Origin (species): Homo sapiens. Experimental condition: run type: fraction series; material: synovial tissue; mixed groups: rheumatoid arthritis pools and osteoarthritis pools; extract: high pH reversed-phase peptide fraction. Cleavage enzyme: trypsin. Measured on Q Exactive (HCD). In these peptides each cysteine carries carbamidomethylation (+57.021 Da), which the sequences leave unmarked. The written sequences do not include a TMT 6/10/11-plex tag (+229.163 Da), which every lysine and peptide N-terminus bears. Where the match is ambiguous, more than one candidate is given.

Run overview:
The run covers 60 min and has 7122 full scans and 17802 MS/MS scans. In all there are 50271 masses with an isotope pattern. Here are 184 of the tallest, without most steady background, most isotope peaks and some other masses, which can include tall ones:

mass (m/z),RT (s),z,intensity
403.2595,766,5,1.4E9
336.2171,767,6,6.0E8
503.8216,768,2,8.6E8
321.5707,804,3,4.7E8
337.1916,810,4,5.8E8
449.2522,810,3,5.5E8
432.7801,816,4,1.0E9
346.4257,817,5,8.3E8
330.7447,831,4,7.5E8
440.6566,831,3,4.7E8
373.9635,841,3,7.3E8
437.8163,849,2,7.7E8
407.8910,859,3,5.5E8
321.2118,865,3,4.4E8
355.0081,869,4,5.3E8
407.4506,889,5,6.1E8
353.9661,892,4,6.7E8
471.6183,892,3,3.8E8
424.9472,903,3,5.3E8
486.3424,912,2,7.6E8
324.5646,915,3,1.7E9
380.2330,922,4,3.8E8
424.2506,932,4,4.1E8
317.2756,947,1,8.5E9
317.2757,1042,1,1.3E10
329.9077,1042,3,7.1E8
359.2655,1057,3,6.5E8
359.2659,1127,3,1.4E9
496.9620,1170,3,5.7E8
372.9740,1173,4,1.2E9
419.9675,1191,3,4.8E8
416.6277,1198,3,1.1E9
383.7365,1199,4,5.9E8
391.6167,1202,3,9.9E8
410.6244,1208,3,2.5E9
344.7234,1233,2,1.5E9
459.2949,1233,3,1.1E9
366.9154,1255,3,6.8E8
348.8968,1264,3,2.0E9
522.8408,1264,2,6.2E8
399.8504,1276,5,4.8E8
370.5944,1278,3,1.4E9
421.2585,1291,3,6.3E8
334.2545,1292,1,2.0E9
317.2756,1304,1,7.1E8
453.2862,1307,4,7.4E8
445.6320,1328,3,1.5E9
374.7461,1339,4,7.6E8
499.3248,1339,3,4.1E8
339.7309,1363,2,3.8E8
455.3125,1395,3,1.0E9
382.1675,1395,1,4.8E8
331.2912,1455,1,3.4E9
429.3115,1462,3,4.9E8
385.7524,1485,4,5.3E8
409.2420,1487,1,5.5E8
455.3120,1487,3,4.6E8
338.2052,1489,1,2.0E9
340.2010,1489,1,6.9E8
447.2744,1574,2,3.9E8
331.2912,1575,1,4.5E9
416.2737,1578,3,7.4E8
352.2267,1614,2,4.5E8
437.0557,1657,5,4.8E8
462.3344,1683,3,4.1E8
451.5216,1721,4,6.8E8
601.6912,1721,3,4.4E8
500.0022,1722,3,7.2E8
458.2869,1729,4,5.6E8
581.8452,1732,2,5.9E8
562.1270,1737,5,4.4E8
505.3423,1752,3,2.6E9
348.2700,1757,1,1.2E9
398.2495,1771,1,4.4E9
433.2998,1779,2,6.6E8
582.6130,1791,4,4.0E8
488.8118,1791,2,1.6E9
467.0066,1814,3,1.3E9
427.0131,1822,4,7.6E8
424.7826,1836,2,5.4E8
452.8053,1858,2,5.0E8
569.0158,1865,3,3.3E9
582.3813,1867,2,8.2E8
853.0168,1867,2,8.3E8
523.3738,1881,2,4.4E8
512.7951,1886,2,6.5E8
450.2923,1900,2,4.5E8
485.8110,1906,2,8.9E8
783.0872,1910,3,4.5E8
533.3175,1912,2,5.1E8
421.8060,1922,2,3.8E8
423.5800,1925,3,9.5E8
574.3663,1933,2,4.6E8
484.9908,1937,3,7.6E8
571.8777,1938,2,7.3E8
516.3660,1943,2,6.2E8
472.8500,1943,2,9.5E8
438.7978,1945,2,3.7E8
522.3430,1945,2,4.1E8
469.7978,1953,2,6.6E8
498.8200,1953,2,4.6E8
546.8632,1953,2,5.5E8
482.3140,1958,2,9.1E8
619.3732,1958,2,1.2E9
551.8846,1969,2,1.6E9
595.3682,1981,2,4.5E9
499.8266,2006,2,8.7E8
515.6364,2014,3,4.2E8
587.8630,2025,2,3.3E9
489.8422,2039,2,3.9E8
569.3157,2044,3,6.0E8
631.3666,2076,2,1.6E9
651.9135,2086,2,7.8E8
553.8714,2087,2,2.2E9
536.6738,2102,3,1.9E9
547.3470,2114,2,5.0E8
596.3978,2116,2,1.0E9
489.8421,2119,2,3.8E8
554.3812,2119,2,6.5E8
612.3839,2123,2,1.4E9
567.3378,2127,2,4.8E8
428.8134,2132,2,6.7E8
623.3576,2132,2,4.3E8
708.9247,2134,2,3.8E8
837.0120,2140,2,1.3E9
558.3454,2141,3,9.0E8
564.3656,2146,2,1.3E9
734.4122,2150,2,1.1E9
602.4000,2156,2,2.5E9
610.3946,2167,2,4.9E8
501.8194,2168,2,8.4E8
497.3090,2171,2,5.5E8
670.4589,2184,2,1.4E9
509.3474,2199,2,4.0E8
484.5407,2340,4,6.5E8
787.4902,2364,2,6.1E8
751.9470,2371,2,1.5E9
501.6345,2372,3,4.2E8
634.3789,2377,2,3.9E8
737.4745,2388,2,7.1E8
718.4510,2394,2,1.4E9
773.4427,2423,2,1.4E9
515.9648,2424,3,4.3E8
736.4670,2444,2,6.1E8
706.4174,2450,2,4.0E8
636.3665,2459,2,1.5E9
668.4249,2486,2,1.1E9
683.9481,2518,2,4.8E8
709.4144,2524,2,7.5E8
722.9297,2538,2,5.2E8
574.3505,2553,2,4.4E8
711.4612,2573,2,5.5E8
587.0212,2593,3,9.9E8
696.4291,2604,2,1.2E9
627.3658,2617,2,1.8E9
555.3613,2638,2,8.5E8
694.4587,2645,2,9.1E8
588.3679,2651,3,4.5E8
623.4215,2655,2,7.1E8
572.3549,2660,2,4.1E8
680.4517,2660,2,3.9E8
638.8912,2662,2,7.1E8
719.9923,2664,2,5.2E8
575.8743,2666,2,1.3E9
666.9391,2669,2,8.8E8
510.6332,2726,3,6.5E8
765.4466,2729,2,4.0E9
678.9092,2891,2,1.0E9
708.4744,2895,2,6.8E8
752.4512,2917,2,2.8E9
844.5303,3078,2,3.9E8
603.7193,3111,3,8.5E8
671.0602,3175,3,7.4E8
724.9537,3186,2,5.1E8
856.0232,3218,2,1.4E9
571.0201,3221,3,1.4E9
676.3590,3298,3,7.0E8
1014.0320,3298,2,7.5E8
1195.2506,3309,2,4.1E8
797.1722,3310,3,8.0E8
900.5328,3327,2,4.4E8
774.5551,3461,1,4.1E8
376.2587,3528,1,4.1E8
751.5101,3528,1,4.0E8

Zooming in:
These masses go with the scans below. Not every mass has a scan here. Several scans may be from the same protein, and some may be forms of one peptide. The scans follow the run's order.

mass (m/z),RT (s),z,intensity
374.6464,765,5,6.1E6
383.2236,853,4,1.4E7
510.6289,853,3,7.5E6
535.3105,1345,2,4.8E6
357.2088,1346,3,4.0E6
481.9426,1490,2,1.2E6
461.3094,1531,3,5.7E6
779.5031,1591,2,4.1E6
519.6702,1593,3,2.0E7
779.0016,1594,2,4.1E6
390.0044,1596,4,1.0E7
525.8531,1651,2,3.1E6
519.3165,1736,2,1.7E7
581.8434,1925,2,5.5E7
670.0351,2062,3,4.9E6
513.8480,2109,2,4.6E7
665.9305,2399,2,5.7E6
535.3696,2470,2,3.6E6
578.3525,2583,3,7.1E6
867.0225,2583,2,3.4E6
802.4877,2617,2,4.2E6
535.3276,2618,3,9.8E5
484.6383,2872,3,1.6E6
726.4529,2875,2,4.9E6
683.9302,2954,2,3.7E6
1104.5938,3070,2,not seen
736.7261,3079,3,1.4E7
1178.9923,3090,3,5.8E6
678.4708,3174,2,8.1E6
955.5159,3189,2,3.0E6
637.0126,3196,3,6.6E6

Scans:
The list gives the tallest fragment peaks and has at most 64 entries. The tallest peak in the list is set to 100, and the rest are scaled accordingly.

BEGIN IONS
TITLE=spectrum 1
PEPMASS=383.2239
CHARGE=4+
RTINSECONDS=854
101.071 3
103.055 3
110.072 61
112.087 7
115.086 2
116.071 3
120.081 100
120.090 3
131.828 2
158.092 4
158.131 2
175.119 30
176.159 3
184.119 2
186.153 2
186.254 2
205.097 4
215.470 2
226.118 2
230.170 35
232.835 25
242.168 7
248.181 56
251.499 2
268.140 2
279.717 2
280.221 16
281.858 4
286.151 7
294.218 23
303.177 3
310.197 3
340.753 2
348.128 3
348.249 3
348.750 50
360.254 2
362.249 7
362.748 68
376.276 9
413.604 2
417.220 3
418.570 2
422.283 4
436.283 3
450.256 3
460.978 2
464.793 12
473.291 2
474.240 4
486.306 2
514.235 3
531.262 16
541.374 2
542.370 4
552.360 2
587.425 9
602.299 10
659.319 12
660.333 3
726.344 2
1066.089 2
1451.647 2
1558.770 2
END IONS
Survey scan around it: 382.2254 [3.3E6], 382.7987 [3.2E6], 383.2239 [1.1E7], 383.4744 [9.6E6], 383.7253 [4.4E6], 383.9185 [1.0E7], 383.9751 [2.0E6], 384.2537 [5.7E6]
Ions assigned: y1 at 175.12 | y2 at 303.18 | y3 at 417.22 | y4 at 474.24 | y5 at 531.26 | y6 at 602.30 | y7 at 659.32 | b1 at 587.43 | b1++ at 294.22 | b2++ at 362.75 | b2+++ at 242.17 | b3++ at 436.28 | b4++ at 464.79 | b4+++ at 310.20 | y1-NH3 at 158.09 | y2-NH3 at 286.15 | y5-NH3 at 514.24 | int(FG) at 205.10 | Imm-Q at 101.07 | Imm-H at 110.07 | Imm-R-NH3 at 112.09 | Imm-F at 120.08 | tag ion at 230.17
Leading candidate: KHFGAGGNQR
Confidence: confident

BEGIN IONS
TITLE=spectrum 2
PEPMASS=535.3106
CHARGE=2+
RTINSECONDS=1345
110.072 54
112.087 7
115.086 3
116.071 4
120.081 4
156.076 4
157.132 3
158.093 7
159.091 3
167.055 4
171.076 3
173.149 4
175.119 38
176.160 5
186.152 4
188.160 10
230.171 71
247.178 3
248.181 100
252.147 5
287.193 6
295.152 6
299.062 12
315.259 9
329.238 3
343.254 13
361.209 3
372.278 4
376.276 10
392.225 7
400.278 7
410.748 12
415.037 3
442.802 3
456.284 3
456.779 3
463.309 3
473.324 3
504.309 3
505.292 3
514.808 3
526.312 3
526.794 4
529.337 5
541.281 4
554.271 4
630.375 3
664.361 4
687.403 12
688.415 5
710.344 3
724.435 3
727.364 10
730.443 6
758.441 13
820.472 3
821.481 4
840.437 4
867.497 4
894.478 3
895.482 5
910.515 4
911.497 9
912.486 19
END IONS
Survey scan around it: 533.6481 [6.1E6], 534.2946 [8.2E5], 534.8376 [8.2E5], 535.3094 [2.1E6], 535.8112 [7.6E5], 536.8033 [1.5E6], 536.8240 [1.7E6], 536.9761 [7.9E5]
Ions assigned: y1 at 175.12 | y5 at 541.28 | y6 at 727.36 | b1 at 343.25 | b2 at 529.34 | b3 at 630.38 | b4 at 687.40 | b5 at 758.44 | y1-NH3 at 158.09 | y2-NH3 at 295.15 | y6-NH3 at 710.34 | a1 at 315.26 | a5 at 730.44 | prec-NH3++ at 526.79 | Imm-H at 110.07 | Imm-R-NH3 at 112.09 | Imm-W at 159.09 | tag ion at 230.17
Leading candidate: LWTGAHR
Confidence: confident

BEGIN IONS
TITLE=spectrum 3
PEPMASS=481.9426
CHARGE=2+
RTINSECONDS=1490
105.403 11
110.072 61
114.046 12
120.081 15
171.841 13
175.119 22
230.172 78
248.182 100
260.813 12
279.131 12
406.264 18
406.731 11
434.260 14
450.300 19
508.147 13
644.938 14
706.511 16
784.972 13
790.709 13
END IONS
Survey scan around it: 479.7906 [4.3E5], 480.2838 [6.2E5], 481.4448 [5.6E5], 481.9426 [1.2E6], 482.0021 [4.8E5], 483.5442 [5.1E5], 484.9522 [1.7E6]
Ions assigned: no assignments
Leading candidate: no reliable match

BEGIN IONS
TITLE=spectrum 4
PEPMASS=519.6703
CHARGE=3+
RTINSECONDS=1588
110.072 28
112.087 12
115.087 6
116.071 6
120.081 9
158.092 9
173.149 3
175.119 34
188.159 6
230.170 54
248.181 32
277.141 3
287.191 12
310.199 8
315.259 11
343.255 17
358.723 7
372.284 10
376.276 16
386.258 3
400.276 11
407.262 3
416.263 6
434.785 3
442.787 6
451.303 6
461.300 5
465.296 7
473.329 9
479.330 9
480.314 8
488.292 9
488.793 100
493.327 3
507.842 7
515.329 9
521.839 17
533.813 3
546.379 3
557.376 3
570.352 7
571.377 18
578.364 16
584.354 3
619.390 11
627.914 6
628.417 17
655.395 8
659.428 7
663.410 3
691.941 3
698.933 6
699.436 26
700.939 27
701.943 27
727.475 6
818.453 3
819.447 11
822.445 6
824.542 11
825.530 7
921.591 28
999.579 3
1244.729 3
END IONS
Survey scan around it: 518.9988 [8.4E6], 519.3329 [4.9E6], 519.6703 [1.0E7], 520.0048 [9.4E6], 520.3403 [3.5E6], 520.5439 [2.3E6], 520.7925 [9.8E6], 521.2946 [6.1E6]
Ions assigned: y1 at 175.12 | y3 at 416.26 | y4 at 515.33 | y5 at 628.42 | y6 at 727.48 | y7 at 824.54 | y8 at 921.59 | y8++ at 461.30 | b1 at 343.26 | b2 at 480.31 | b6++ at 465.30 | b7++ at 521.84 | b8++ at 571.38 | b9++ at 627.91 | b10++ at 691.94 | y1-NH3 at 158.09 | b3-NH3 at 619.39 | b3-NH3++ at 310.20 | b4-NH3++ at 358.72 | a1 at 315.26 | Imm-H at 110.07 | Imm-R-NH3 at 112.09 | tag ion at 230.17
Leading candidate: LHRPPVIVLQR
Confidence: confident

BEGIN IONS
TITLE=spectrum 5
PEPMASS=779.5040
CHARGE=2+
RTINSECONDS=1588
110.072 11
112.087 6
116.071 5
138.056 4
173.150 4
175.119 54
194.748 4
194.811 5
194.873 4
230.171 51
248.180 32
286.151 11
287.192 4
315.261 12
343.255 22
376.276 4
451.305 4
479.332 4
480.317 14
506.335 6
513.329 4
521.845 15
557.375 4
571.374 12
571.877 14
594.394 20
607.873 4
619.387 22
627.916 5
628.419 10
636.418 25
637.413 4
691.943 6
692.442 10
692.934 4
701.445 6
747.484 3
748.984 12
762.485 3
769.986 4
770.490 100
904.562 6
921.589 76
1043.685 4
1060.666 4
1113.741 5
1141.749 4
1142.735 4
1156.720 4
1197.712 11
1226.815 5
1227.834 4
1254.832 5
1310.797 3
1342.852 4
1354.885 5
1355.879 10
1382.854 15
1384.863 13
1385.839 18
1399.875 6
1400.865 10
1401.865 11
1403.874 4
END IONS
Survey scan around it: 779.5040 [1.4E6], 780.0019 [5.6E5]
Ions assigned: y1 at 175.12 | y5 at 628.42 | y8 at 921.59 | y10++ at 607.87 | b1 at 343.26 | b2 at 480.32 | b3 at 636.42 | b7++ at 521.85 | b8 at 1141.75 | b8++ at 571.37 | b9 at 1254.83 | b9++ at 627.92 | b10++ at 691.94 | y2-NH3 at 286.15 | y8-NH3 at 904.56 | y9-NH3 at 1060.67 | y10-NH3 at 1197.71 | b3-NH3 at 619.39 | b7-NH3++ at 513.33 | a1 at 315.26 | a8 at 1113.74 | prec-H2O++ at 769.99 | prec-NH3++ at 770.49 | int(PPVIV) at 506.34 | Imm-H at 110.07 | Imm-R-NH3 at 112.09 | tag ion at 230.17 | b8++ iso1 at 571.88 | b10++ iso1 at 692.44
Leading candidate: LHRPPVIVLQR selected as M+1
Confidence: confident

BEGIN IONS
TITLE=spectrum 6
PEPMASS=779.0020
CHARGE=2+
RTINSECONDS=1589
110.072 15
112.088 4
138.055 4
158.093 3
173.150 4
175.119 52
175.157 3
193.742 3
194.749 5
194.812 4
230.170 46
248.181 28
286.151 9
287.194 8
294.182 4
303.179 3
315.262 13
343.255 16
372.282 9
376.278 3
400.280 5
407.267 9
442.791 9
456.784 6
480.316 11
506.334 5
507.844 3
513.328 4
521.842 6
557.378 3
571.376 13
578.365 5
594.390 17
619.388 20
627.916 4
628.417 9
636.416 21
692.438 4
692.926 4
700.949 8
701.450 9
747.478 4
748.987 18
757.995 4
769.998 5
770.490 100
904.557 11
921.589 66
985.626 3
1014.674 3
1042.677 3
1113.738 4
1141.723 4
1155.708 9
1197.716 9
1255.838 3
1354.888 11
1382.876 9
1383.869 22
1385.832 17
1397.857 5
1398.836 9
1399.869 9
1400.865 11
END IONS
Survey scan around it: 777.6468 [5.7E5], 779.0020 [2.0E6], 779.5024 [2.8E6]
Same neutral mass as scan 4, at another charge and at about the same time. Shared peaks include scan 4's b1, b2, b7++, b8++, b9++, y1, y5 and y8.
Ions assigned: y1 at 175.12 | y2 at 303.18 | y5 at 628.42 | y8 at 921.59 | b1 at 343.26 | b2 at 480.32 | b3 at 636.42 | b7 at 1042.68 | b7++ at 521.84 | b8++ at 571.38 | b9++ at 627.92 | b10 at 1382.88 | y1-NH3 at 158.09 | y2-NH3 at 286.15 | y8-NH3 at 904.56 | y10-NH3 at 1197.72 | b3-NH3 at 619.39 | b6-NH3++ at 456.78 | b7-NH3++ at 513.33 | a1 at 315.26 | a7 at 1014.67 | a10 at 1354.89 | prec-H2O++ at 770.00 | prec-NH3++ at 770.49 | int(PPV) at 294.18 | int(PPVI) at 407.27 | int(PPVIV) at 506.33 | Imm-H at 110.07 | Imm-R-NH3 at 112.09 | tag ion at 230.17
Leading candidate: LHRPPVIVLQR
Confidence: confident

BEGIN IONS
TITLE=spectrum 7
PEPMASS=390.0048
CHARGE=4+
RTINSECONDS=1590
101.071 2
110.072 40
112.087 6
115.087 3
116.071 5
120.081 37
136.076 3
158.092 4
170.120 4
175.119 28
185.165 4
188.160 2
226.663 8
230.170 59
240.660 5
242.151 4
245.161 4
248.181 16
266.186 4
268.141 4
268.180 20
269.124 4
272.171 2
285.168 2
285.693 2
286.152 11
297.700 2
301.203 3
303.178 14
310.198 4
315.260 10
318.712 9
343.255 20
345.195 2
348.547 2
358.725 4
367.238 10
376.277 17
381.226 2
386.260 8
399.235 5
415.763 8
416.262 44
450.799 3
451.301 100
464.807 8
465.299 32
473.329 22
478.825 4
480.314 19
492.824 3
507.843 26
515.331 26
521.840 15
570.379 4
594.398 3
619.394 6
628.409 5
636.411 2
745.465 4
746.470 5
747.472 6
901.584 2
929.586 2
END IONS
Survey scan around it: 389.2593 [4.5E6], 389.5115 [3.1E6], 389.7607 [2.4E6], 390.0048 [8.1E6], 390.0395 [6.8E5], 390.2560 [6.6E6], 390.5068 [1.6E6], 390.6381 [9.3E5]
The same neutral mass as scan 6, in a different charge state and at about the same time. Recurring here: that scan's b1, b2, b3, b7++, y1, y2 and y5.
Ions assigned: y1 at 175.12 | y2 at 303.18 | y3 at 416.26 | y4 at 515.33 | y5 at 628.41 | b1 at 343.26 | b2 at 480.31 | b2++ at 240.66 | b3 at 636.41 | b3++ at 318.71 | b4++ at 367.24 | b4+++ at 245.16 | b5++ at 415.76 | b6 at 929.59 | b6++ at 465.30 | b7++ at 521.84 | y1-NH3 at 158.09 | y2-H2O at 285.17 | y2-NH3 at 286.15 | y3-NH3 at 399.24 | b3-NH3 at 619.39 | b3-NH3++ at 310.20 | b4-NH3++ at 358.73 | a1 at 315.26 | int(LQ) at 242.15 | Imm-Q at 101.07 | Imm-H at 110.07 | Imm-R-NH3 at 112.09 | tag ion at 230.17
Leading candidate: LHRPPVIVLQR
Confidence: confident

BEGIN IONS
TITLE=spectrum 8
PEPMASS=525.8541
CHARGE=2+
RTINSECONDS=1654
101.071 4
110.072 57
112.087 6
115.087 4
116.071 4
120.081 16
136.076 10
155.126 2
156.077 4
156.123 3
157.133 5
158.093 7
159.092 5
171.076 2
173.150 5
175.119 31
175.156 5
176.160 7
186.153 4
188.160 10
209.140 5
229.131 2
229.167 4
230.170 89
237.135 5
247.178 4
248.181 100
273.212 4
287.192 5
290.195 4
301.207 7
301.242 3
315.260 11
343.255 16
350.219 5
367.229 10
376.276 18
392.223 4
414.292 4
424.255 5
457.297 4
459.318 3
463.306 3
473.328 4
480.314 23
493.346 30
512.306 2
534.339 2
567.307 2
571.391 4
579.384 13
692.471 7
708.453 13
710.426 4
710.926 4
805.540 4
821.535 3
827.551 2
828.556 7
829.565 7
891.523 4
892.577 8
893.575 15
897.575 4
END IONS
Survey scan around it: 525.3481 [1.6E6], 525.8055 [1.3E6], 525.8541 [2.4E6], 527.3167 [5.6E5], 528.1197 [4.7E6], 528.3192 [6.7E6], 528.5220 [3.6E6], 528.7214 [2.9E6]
Ions assigned: y1 at 175.12 | y5 at 571.39 | y6 at 708.45 | b1 at 343.26 | b2 at 480.31 | b3 at 579.38 | b4 at 692.47 | y1-NH3 at 158.09 | y2-NH3 at 229.13 | a1 at 315.26 | int(HVI) at 350.22 | int(HVIL) at 463.31 | Imm-H at 110.07 | Imm-R-NH3 at 112.09 | tag ion at 230.17
Leading candidate: IHVILAR
Confidence: confident

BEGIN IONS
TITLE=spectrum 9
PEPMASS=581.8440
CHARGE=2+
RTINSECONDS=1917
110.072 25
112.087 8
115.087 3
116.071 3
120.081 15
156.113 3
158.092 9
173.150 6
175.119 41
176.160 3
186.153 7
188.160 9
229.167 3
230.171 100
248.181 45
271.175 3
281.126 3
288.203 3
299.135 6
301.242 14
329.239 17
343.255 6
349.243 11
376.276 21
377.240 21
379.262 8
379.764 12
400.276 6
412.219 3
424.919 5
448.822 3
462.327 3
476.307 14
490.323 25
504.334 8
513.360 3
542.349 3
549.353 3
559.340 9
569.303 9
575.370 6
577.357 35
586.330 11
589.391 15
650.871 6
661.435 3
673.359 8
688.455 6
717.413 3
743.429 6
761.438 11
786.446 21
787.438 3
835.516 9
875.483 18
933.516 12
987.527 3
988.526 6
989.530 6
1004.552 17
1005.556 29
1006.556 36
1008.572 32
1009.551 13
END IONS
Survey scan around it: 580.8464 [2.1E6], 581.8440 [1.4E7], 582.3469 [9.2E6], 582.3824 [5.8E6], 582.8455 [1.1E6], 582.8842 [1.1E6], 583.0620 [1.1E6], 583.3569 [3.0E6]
Ions assigned: y1 at 175.12 | y2 at 288.20 | y5 at 586.33 | y6 at 673.36 | y7 at 786.45 | b1 at 377.24 | b2 at 490.32 | b3 at 577.36 | b5 at 761.44 | b6 at 875.48 | y1-NH3 at 158.09 | y2-NH3 at 271.18 | y5-NH3 at 569.30 | b3-H2O at 559.34 | b5-H2O at 743.43 | a1 at 349.24 | a2 at 462.33 | int(PSN-H2O) at 281.13 | int(PSN) at 299.14 | int(PSNL) at 412.22 | Imm-R-NH3 at 112.09 | Imm-F at 120.08 | tag ion at 230.17
Leading candidate: FLSPSNLR
Confidence: confident

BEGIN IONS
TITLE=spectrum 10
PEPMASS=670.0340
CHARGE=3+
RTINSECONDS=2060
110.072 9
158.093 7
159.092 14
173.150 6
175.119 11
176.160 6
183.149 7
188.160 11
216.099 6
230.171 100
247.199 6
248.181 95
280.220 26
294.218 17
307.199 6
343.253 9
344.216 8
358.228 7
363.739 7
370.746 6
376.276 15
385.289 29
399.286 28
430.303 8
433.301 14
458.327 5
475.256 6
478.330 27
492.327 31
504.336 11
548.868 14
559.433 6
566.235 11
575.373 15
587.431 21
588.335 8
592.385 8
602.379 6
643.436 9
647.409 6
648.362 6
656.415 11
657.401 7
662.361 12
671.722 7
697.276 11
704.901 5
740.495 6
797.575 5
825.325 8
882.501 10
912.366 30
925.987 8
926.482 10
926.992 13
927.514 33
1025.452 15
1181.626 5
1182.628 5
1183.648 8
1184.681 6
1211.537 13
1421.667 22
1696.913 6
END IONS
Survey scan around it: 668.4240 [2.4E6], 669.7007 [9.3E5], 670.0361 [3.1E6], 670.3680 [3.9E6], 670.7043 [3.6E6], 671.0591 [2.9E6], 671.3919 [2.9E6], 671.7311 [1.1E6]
Ions assigned: y1 at 175.12 | y5 at 566.24 | y6 at 697.28 | y8 at 912.37 | y9 at 1025.45 | y10 at 1211.54 | y12 at 1421.67 | b1 at 587.43 | b1++ at 294.22 | b3++ at 399.29 | b4++ at 492.33 | b5++ at 548.87 | b6++ at 592.39 | b7++ at 656.42 | y1-NH3 at 158.09 | b7-H2O++ at 647.41 | a1 at 559.43 | Imm-W at 159.09 | tag ion at 230.17
Leading candidate: KPIWLSQMSCSGR
Confidence: confident

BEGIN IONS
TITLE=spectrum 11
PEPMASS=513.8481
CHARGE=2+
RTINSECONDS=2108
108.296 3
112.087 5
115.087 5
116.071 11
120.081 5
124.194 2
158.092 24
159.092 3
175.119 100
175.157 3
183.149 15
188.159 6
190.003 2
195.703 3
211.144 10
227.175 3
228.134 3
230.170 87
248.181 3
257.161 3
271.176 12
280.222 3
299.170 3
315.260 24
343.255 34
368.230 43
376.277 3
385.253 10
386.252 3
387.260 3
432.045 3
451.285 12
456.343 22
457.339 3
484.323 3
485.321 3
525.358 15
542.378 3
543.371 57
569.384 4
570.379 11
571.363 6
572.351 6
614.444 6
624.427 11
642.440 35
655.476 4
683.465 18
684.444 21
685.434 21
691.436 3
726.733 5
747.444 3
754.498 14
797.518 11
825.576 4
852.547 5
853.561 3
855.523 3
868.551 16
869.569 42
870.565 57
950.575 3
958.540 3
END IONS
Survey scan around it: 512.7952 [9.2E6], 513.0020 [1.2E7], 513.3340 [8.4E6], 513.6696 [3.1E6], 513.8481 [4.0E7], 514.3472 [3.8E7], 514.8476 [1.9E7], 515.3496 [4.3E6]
Ions assigned: y1 at 175.12 | y3 at 385.25 | y4 at 484.32 | y5 at 571.36 | y6 at 684.44 | b1 at 343.26 | b2 at 456.34 | b3 at 543.37 | b4 at 642.44 | y1-NH3 at 158.09 | y2-NH3 at 271.18 | y3-NH3 at 368.23 | b3-H2O at 525.36 | b4-H2O at 624.43 | a1 at 315.26 | a4 at 614.44 | int(PL-CO) at 183.15 | int(PL) at 211.14 | Imm-R-NH3 at 112.09 | tag ion at 230.17
Leading candidate: LLSVPLR
Confidence: confident

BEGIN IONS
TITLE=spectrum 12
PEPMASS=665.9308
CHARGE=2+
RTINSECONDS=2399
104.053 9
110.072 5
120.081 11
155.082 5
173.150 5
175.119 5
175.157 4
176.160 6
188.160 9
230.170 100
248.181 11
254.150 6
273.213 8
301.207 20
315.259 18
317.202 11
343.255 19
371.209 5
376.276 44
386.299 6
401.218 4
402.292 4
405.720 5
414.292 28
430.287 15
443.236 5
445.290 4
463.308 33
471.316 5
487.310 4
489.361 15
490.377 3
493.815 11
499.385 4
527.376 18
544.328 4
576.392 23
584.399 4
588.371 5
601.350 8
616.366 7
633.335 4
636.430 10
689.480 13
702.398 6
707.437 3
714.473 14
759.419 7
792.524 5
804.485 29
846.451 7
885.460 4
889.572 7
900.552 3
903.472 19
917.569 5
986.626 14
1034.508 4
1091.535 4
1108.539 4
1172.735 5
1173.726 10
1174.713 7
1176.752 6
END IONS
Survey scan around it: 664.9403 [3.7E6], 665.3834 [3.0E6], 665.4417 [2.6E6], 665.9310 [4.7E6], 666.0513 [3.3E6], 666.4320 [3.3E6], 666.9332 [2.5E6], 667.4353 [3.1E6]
Ions assigned: y1 at 376.28 | y2 at 489.36 | y4 at 707.44 | y5 at 804.49 | y6 at 917.57 | b1 at 301.21 | b2 at 414.29 | b3 at 527.38 | a1 at 273.21 | a2 at 386.30 | a3 at 499.39 | Imm-M at 104.05 | tag ion at 230.17
Leading candidate: ALLPSMIK
Confidence: confident

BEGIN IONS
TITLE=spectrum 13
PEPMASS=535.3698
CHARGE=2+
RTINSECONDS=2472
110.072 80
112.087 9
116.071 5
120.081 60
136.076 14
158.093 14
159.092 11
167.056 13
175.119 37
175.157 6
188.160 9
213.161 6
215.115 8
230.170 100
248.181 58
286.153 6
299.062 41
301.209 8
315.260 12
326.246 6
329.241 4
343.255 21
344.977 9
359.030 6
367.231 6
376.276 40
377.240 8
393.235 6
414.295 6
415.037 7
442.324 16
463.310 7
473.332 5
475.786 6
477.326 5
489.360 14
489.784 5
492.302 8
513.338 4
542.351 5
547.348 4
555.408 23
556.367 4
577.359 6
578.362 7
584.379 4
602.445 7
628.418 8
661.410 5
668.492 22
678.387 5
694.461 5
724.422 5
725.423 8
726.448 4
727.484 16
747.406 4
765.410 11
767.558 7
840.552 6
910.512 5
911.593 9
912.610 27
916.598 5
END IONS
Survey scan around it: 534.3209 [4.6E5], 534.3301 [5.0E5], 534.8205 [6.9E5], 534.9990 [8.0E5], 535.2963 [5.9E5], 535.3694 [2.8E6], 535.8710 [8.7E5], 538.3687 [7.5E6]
Ions assigned: y1 at 175.12 | y5 at 628.42 | y6 at 727.48 | b1 at 343.26 | b2 at 442.32 | b5 at 767.56 | y1-NH3 at 158.09 | y2-NH3 at 286.15 | a1 at 315.26 | Imm-R-NH3 at 112.09 | tag ion at 230.17
Leading candidate: IVVLLQR
Confidence: unlikely
Runners-up: VIILVAGR (unlikely)
The evidence is split between these peptides.

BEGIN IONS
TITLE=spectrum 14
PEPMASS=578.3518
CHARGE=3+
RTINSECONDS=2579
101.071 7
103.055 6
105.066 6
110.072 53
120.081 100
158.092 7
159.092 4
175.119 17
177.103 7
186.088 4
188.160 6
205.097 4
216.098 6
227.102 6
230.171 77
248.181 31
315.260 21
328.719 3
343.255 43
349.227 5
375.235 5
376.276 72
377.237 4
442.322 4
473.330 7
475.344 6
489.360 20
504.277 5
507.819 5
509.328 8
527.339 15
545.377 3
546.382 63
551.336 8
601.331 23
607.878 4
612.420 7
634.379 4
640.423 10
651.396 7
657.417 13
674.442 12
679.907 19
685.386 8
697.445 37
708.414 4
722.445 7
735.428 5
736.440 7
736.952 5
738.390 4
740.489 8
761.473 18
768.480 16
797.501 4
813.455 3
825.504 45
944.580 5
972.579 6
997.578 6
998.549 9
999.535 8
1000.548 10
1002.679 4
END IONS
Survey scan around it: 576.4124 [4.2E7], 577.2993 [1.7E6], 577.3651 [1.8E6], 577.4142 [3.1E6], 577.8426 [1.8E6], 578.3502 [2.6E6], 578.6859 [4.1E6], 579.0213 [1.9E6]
Ions assigned: y1 at 376.28 | y2 at 489.36 | y3 at 546.38 | y4 at 674.44 | y5 at 761.47 | b1 at 343.26 | b3 at 527.34 | b4 at 640.42 | b5 at 697.45 | b6 at 768.48 | b7 at 825.50 | b8 at 972.58 | y4-NH3 at 657.42 | b3-H2O at 509.33 | a1 at 315.26 | a6 at 740.49 | a8 at 944.58 | int(QG-CO) at 158.09 | int(GF-CO) at 177.10 | int(QG) at 186.09 | int(GF) at 205.10 | int(SQ) at 216.10 | Imm-Q at 101.07 | Imm-F at 120.08 | tag ion at 230.17
Leading candidate: LPSLGAGFSQGLK
Confidence: confident

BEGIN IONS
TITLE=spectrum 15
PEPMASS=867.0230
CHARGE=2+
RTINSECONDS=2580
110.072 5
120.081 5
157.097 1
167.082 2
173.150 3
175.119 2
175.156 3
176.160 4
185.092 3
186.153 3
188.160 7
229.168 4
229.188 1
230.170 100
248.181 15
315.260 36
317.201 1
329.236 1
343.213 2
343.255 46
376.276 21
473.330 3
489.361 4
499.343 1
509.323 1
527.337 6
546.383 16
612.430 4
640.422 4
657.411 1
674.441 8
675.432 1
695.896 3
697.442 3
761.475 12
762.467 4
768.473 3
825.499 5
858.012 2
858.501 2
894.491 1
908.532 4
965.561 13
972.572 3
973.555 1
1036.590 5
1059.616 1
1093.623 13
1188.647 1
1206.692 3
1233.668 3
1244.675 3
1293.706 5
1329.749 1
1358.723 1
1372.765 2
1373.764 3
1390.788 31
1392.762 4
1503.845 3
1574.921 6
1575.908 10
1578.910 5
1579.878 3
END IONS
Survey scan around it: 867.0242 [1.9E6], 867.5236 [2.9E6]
The same neutral mass as scan 14, at another charge and at about the same time. Recurring here: scan 14's b6, b7, b8, y1, y2, y3, y4 and y5.
Ions assigned: y1 at 376.28 | y2 at 489.36 | y3 at 546.38 | y4 at 674.44 | y5 at 761.48 | y6 at 908.53 | y7 at 965.56 | y8 at 1036.59 | y9 at 1093.62 | y10 at 1206.69 | y12 at 1390.79 | y12++ at 695.90 | b1 at 343.26 | b3 at 527.34 | b4 at 640.42 | b5 at 697.44 | b6 at 768.47 | b7 at 825.50 | b8 at 972.57 | b9 at 1059.62 | b11 at 1244.68 | y4-NH3 at 657.41 | y12-H2O at 1372.77 | y12-NH3 at 1373.76 | b3-H2O at 509.32 | a1 at 315.26 | a3 at 499.34 | a4 at 612.43 | prec-H2O++ at 858.01 | prec-NH3++ at 858.50 | int(PS-CO) at 157.10 | int(PS-H2O) at 167.08 | int(PS) at 185.09 | Imm-F at 120.08 | tag ion at 230.17
Leading candidate: LPSLGAGFSQGLK
Confidence: confident

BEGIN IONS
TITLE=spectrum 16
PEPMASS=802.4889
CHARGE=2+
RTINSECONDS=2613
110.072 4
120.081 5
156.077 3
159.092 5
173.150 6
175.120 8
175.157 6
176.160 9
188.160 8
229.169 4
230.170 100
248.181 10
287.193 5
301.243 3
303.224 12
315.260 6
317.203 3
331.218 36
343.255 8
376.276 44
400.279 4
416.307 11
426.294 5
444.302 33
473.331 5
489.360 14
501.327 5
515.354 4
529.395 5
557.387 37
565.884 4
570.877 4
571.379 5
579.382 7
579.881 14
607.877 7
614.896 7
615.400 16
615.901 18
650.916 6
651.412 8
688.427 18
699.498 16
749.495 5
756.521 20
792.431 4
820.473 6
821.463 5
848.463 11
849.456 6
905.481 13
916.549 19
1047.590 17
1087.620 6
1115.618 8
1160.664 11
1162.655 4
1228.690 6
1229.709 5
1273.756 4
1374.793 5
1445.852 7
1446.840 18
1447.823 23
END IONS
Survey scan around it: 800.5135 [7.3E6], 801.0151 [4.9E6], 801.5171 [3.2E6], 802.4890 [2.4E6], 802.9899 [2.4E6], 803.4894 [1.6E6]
Ions assigned: y1 at 376.28 | y2 at 489.36 | y4 at 699.50 | y5 at 756.52 | y6 at 916.55 | y7 at 1047.59 | y8 at 1160.66 | y9 at 1273.76 | b1 at 331.22 | b2 at 444.30 | b3 at 557.39 | b4 at 688.43 | b5 at 848.46 | b6 at 905.48 | b8 at 1115.62 | b9 at 1228.69 | b2-H2O at 426.29 | a1 at 303.22 | a2 at 416.31 | a3 at 529.40 | a8 at 1087.62 | tag ion at 230.17
Leading candidate: TILMCGPLIK
Confidence: confident

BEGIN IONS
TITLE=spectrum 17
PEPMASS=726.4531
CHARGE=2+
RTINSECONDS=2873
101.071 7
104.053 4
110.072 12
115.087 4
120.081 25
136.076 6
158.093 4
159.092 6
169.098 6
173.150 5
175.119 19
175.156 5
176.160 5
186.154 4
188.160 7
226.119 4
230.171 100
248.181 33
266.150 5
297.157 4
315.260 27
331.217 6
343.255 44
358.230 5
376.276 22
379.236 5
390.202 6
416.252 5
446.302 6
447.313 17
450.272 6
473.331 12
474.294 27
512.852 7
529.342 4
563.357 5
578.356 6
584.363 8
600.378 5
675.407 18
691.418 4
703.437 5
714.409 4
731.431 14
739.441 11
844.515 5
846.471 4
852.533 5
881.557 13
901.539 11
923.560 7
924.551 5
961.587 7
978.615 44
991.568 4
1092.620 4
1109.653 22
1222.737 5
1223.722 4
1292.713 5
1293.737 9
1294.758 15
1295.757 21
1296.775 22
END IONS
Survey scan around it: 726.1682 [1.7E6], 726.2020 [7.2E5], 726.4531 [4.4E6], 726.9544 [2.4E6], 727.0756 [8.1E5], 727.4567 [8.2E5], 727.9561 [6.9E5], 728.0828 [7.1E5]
Ions assigned: y1 at 175.12 | y4 at 529.34 | y5 at 600.38 | y8 at 881.56 | y9 at 978.62 | y10 at 1109.65 | b1 at 343.26 | b2 at 474.29 | b5 at 739.44 | b6 at 852.53 | b7 at 923.56 | y1-NH3 at 158.09 | y9-NH3 at 961.59 | y10-NH3 at 1092.62 | a1 at 315.26 | a2 at 446.30 | int(PPA) at 266.15 | int(PPAL) at 379.24 | int(PPALA) at 450.27 | int(PPALAL) at 563.36 | Imm-Q at 101.07 | Imm-M at 104.05 | tag ion at 230.17
Leading candidate: IMPPALALQLR
Confidence: confident

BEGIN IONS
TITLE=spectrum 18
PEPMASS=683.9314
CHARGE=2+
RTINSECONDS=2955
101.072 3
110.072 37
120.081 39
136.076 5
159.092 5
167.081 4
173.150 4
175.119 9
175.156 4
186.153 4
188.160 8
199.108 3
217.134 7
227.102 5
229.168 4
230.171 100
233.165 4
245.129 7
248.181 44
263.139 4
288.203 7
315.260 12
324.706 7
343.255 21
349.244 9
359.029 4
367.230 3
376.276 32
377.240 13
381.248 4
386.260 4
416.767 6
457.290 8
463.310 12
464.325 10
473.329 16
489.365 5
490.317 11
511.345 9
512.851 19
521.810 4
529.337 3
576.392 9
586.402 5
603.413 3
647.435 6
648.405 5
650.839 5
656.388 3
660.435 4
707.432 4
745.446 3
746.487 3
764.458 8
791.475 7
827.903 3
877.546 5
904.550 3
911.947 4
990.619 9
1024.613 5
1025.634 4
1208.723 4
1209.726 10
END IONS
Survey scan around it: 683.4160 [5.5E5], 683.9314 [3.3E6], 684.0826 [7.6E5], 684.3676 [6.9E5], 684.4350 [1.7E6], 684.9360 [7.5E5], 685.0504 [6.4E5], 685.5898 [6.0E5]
Ions assigned: y1 at 376.28 | y2 at 463.31 | y3 at 576.39 | y4 at 707.43 | y5 at 764.46 | y6 at 877.55 | y7 at 1024.61 | b1 at 343.26 | b2 at 490.32 | b3 at 603.41 | b4 at 660.44 | b5 at 791.48 | b6 at 904.55 | a1 at 315.26 | Imm-F at 120.08 | tag ion at 230.17
Leading candidate: LFIGMISK
Confidence: confident

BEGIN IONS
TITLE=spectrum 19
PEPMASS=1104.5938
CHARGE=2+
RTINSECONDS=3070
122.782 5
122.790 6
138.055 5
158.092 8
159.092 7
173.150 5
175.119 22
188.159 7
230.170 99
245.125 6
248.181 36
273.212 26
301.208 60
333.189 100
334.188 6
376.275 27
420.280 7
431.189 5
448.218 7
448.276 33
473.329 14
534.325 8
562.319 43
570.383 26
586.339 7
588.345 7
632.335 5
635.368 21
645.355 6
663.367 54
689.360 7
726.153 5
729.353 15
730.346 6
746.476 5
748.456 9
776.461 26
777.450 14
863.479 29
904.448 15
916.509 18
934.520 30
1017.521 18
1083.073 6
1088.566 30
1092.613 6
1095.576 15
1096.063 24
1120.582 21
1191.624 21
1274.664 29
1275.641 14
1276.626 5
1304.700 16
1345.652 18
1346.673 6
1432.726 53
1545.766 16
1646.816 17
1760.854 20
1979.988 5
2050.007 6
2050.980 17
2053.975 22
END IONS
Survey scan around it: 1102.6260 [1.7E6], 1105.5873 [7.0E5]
Ions assigned: y1 at 175.12 | y3 at 333.19 | y4 at 448.22 | y6 at 632.34 | y7 at 689.36 | y9 at 904.45 | y10 at 1017.52 | y11 at 1088.57 | y12 at 1274.66 | y14 at 1432.73 | b1 at 301.21 | b2 at 448.28 | b3 at 562.32 | b4 at 663.37 | b5 at 776.46 | b6 at 863.48 | b7 at 934.52 | b8 at 1120.58 | b9 at 1191.62 | b10 at 1304.70 | y1-NH3 at 158.09 | y2-NH3 at 245.13 | y4-NH3 at 431.19 | b4-H2O at 645.36 | b7-H2O at 916.51 | a1 at 273.21 | a2 at 420.28 | a3 at 534.33 | a4 at 635.37 | a5 at 748.46 | prec-H2O++ at 1095.58 | prec-NH3++ at 1096.06 | Imm-W at 159.09 | tag ion at 230.17
Leading candidate: AFNTISAWALQSGALDASR
Confidence: probable

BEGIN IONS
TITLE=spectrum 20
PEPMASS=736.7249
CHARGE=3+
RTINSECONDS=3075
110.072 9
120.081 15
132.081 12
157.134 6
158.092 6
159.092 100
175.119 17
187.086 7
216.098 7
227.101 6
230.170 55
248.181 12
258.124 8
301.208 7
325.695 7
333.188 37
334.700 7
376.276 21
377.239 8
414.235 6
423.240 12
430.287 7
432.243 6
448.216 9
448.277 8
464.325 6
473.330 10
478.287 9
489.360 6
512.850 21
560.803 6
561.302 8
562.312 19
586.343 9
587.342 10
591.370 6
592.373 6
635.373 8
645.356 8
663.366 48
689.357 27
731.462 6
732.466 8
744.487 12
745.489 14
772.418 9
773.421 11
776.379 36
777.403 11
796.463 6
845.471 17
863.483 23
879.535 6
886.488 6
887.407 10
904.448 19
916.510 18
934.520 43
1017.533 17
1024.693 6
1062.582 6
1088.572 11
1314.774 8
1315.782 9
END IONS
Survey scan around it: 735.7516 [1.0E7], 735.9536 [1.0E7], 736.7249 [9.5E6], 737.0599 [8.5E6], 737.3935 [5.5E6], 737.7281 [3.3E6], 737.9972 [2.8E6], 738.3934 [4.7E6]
The same neutral mass as scan 19, in a different charge state and at about the same time. The peaks in common include that scan's b7, y1, y3, y4, y7, y9, y10 and y11.
Ions assigned: y1 at 175.12 | y3 at 333.19 | y4 at 448.22 | y5 at 561.30 | y7 at 689.36 | y9 at 904.45 | y10 at 1017.53 | y11 at 1088.57 | b1 at 301.21 | b2 at 448.28 | b4 at 663.37 | b6 at 863.48 | b7 at 934.52 | y1-NH3 at 158.09 | y4-NH3++ at 216.10 | b4-H2O at 645.36 | b6-H2O at 845.47 | b7-H2O at 916.51 | a4 at 635.37 | int(AW) at 258.12 | Imm-F at 120.08 | Imm-W at 159.09 | tag ion at 230.17
Leading candidate: AFNTISAWALQSGALDASR
Confidence: confident

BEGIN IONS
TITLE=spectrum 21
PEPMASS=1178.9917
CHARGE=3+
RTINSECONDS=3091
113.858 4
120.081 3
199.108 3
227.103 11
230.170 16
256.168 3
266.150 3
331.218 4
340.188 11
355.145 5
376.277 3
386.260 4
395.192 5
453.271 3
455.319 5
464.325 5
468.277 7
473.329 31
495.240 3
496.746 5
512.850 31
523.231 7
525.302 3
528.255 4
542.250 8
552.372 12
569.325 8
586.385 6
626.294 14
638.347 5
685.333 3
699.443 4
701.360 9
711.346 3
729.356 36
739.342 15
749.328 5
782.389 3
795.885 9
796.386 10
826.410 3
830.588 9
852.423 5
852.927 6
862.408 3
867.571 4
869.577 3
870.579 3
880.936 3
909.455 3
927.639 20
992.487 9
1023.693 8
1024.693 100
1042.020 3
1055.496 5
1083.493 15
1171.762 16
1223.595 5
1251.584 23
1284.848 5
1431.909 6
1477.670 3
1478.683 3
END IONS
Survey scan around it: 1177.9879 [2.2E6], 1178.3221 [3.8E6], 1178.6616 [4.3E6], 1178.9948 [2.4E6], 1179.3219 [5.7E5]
Ions assigned: no assignments
Leading candidate: unknown

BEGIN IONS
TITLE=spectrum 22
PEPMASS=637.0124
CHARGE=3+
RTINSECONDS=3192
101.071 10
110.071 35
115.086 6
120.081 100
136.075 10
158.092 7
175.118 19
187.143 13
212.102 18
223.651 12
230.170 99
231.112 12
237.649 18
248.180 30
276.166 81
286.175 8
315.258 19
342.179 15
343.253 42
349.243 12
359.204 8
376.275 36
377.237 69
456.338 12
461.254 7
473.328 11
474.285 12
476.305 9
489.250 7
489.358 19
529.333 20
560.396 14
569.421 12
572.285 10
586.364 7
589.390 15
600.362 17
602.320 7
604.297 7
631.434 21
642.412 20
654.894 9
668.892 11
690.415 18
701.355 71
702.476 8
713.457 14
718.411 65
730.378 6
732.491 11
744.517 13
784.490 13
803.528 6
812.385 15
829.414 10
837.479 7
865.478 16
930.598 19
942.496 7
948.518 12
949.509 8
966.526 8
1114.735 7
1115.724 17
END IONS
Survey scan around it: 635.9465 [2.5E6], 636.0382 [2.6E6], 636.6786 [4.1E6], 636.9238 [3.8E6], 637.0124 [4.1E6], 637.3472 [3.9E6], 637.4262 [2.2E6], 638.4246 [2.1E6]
Ions assigned: y1 at 175.12 | y2 at 276.17 | y5 at 604.30 | y6 at 701.36 | y7 at 829.41 | y8 at 942.50 | b1 at 377.24 | b2 at 474.29 | b4 at 718.41 | b5 at 865.48 | b6 at 966.53 | y1-NH3 at 158.09 | y6-H2O++ at 342.18 | y7-NH3 at 812.39 | b6-H2O at 948.52 | a1 at 349.24 | a4 at 690.42 | a5 at 837.48 | int(PN) at 212.10 | int(PPFF) at 489.25 | Imm-Q at 101.07 | Imm-F at 120.08 | tag ion at 230.17
Leading candidate: FPPFFTLQPNVDTR selected as M+1
Confidence: probable

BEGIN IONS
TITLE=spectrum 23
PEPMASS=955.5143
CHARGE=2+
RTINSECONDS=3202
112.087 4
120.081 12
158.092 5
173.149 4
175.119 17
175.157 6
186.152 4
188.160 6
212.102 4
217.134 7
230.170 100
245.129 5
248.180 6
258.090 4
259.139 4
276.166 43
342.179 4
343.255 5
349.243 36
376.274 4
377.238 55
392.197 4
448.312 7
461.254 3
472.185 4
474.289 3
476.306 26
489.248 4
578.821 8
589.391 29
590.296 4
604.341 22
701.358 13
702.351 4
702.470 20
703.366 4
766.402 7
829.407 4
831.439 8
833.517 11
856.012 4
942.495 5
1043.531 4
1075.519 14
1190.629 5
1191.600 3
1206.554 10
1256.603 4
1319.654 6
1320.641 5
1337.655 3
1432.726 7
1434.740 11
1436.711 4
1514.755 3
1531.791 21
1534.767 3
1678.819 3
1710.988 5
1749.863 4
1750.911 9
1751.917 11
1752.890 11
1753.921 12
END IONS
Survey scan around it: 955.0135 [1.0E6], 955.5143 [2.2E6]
Ions assigned: y1 at 175.12 | y2 at 276.17 | y5 at 604.34 | y9 at 1075.52 | y10 at 1206.55 | y11 at 1319.65 | y12 at 1432.73 | y13 at 1531.79 | y13++ at 766.40 | b1 at 377.24 | b2 at 476.31 | b3 at 589.39 | b4 at 702.47 | b5 at 833.52 | y1-NH3 at 158.09 | y2-NH3 at 259.14 | y6-H2O at 701.36 | a1 at 349.24 | a2 at 448.31 | int(PC) at 258.09 | int(PCVD) at 472.19 | Imm-R-NH3 at 112.09 | Imm-F at 120.08 | tag ion at 230.17
Leading candidate: FVLIMPCVDNTLTR selected as M+2
Confidence: probable

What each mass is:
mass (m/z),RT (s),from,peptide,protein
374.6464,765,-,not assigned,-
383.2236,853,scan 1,KHFGAGGNQR,VPS35
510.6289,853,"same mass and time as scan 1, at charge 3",KHFGAGGNQR,VPS35
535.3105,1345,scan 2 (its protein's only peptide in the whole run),LWTGAHR,LMF2 (rests on one peptide)
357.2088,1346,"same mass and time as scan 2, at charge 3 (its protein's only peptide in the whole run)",LWTGAHR,LMF2 (rests on one peptide)
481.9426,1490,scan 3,not assigned,-
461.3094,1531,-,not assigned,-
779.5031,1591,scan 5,LHRPPVIVLQR selected as M+1,HTRA1
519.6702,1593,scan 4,LHRPPVIVLQR,HTRA1
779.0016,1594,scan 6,LHRPPVIVLQR,HTRA1
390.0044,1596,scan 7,LHRPPVIVLQR,HTRA1
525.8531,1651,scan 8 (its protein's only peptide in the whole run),IHVILAR,PCTP (rests on one peptide)
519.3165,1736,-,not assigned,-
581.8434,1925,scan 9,FLSPSNLR,STEAP4
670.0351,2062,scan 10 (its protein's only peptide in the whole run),KPIWLSQMSCSGR,CD5L (rests on one peptide)
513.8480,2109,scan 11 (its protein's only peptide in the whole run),LLSVPLR,PYCARD (rests on one peptide)
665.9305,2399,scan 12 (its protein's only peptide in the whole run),ALLPSMIK,DHRS7B (rests on one peptide)
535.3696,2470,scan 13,IVVLLQR (only a guess),-
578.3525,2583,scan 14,LPSLGAGFSQGLK,PELP1
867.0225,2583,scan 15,LPSLGAGFSQGLK,PELP1
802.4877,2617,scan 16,TILMCGPLIK,PELP1
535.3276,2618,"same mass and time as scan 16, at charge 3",TILMCGPLIK,PELP1
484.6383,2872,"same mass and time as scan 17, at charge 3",IMPPALALQLR,SRPX
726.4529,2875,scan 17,IMPPALALQLR,SRPX
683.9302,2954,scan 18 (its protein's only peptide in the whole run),LFIGMISK,CELF1 (rests on one peptide)
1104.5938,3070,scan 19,AFNTISAWALQSGALDASR,STEAP4
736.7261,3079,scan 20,AFNTISAWALQSGALDASR,STEAP4
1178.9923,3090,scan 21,not assigned,-
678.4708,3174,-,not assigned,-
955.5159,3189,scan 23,FVLIMPCVDNTLTR selected as M+2,STEAP4
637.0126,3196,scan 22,FPPFFTLQPNVDTR selected as M+1,-

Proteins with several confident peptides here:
- Scans 9, 19, 20 and 23: 3 peptides of Metalloreductase STEAP4 (STEAP4, Q687X5). These scans cover residues 133-151, 406-413 and 435-448 of its 459 residues.
- Scans 14, 15 and 16: 2 peptides of Proline-, glutamic acid- and leucine-rich protein 1 (PELP1, Q8IZL8). These scans cover residues 243-255 and 532-541 of its 1130 residues.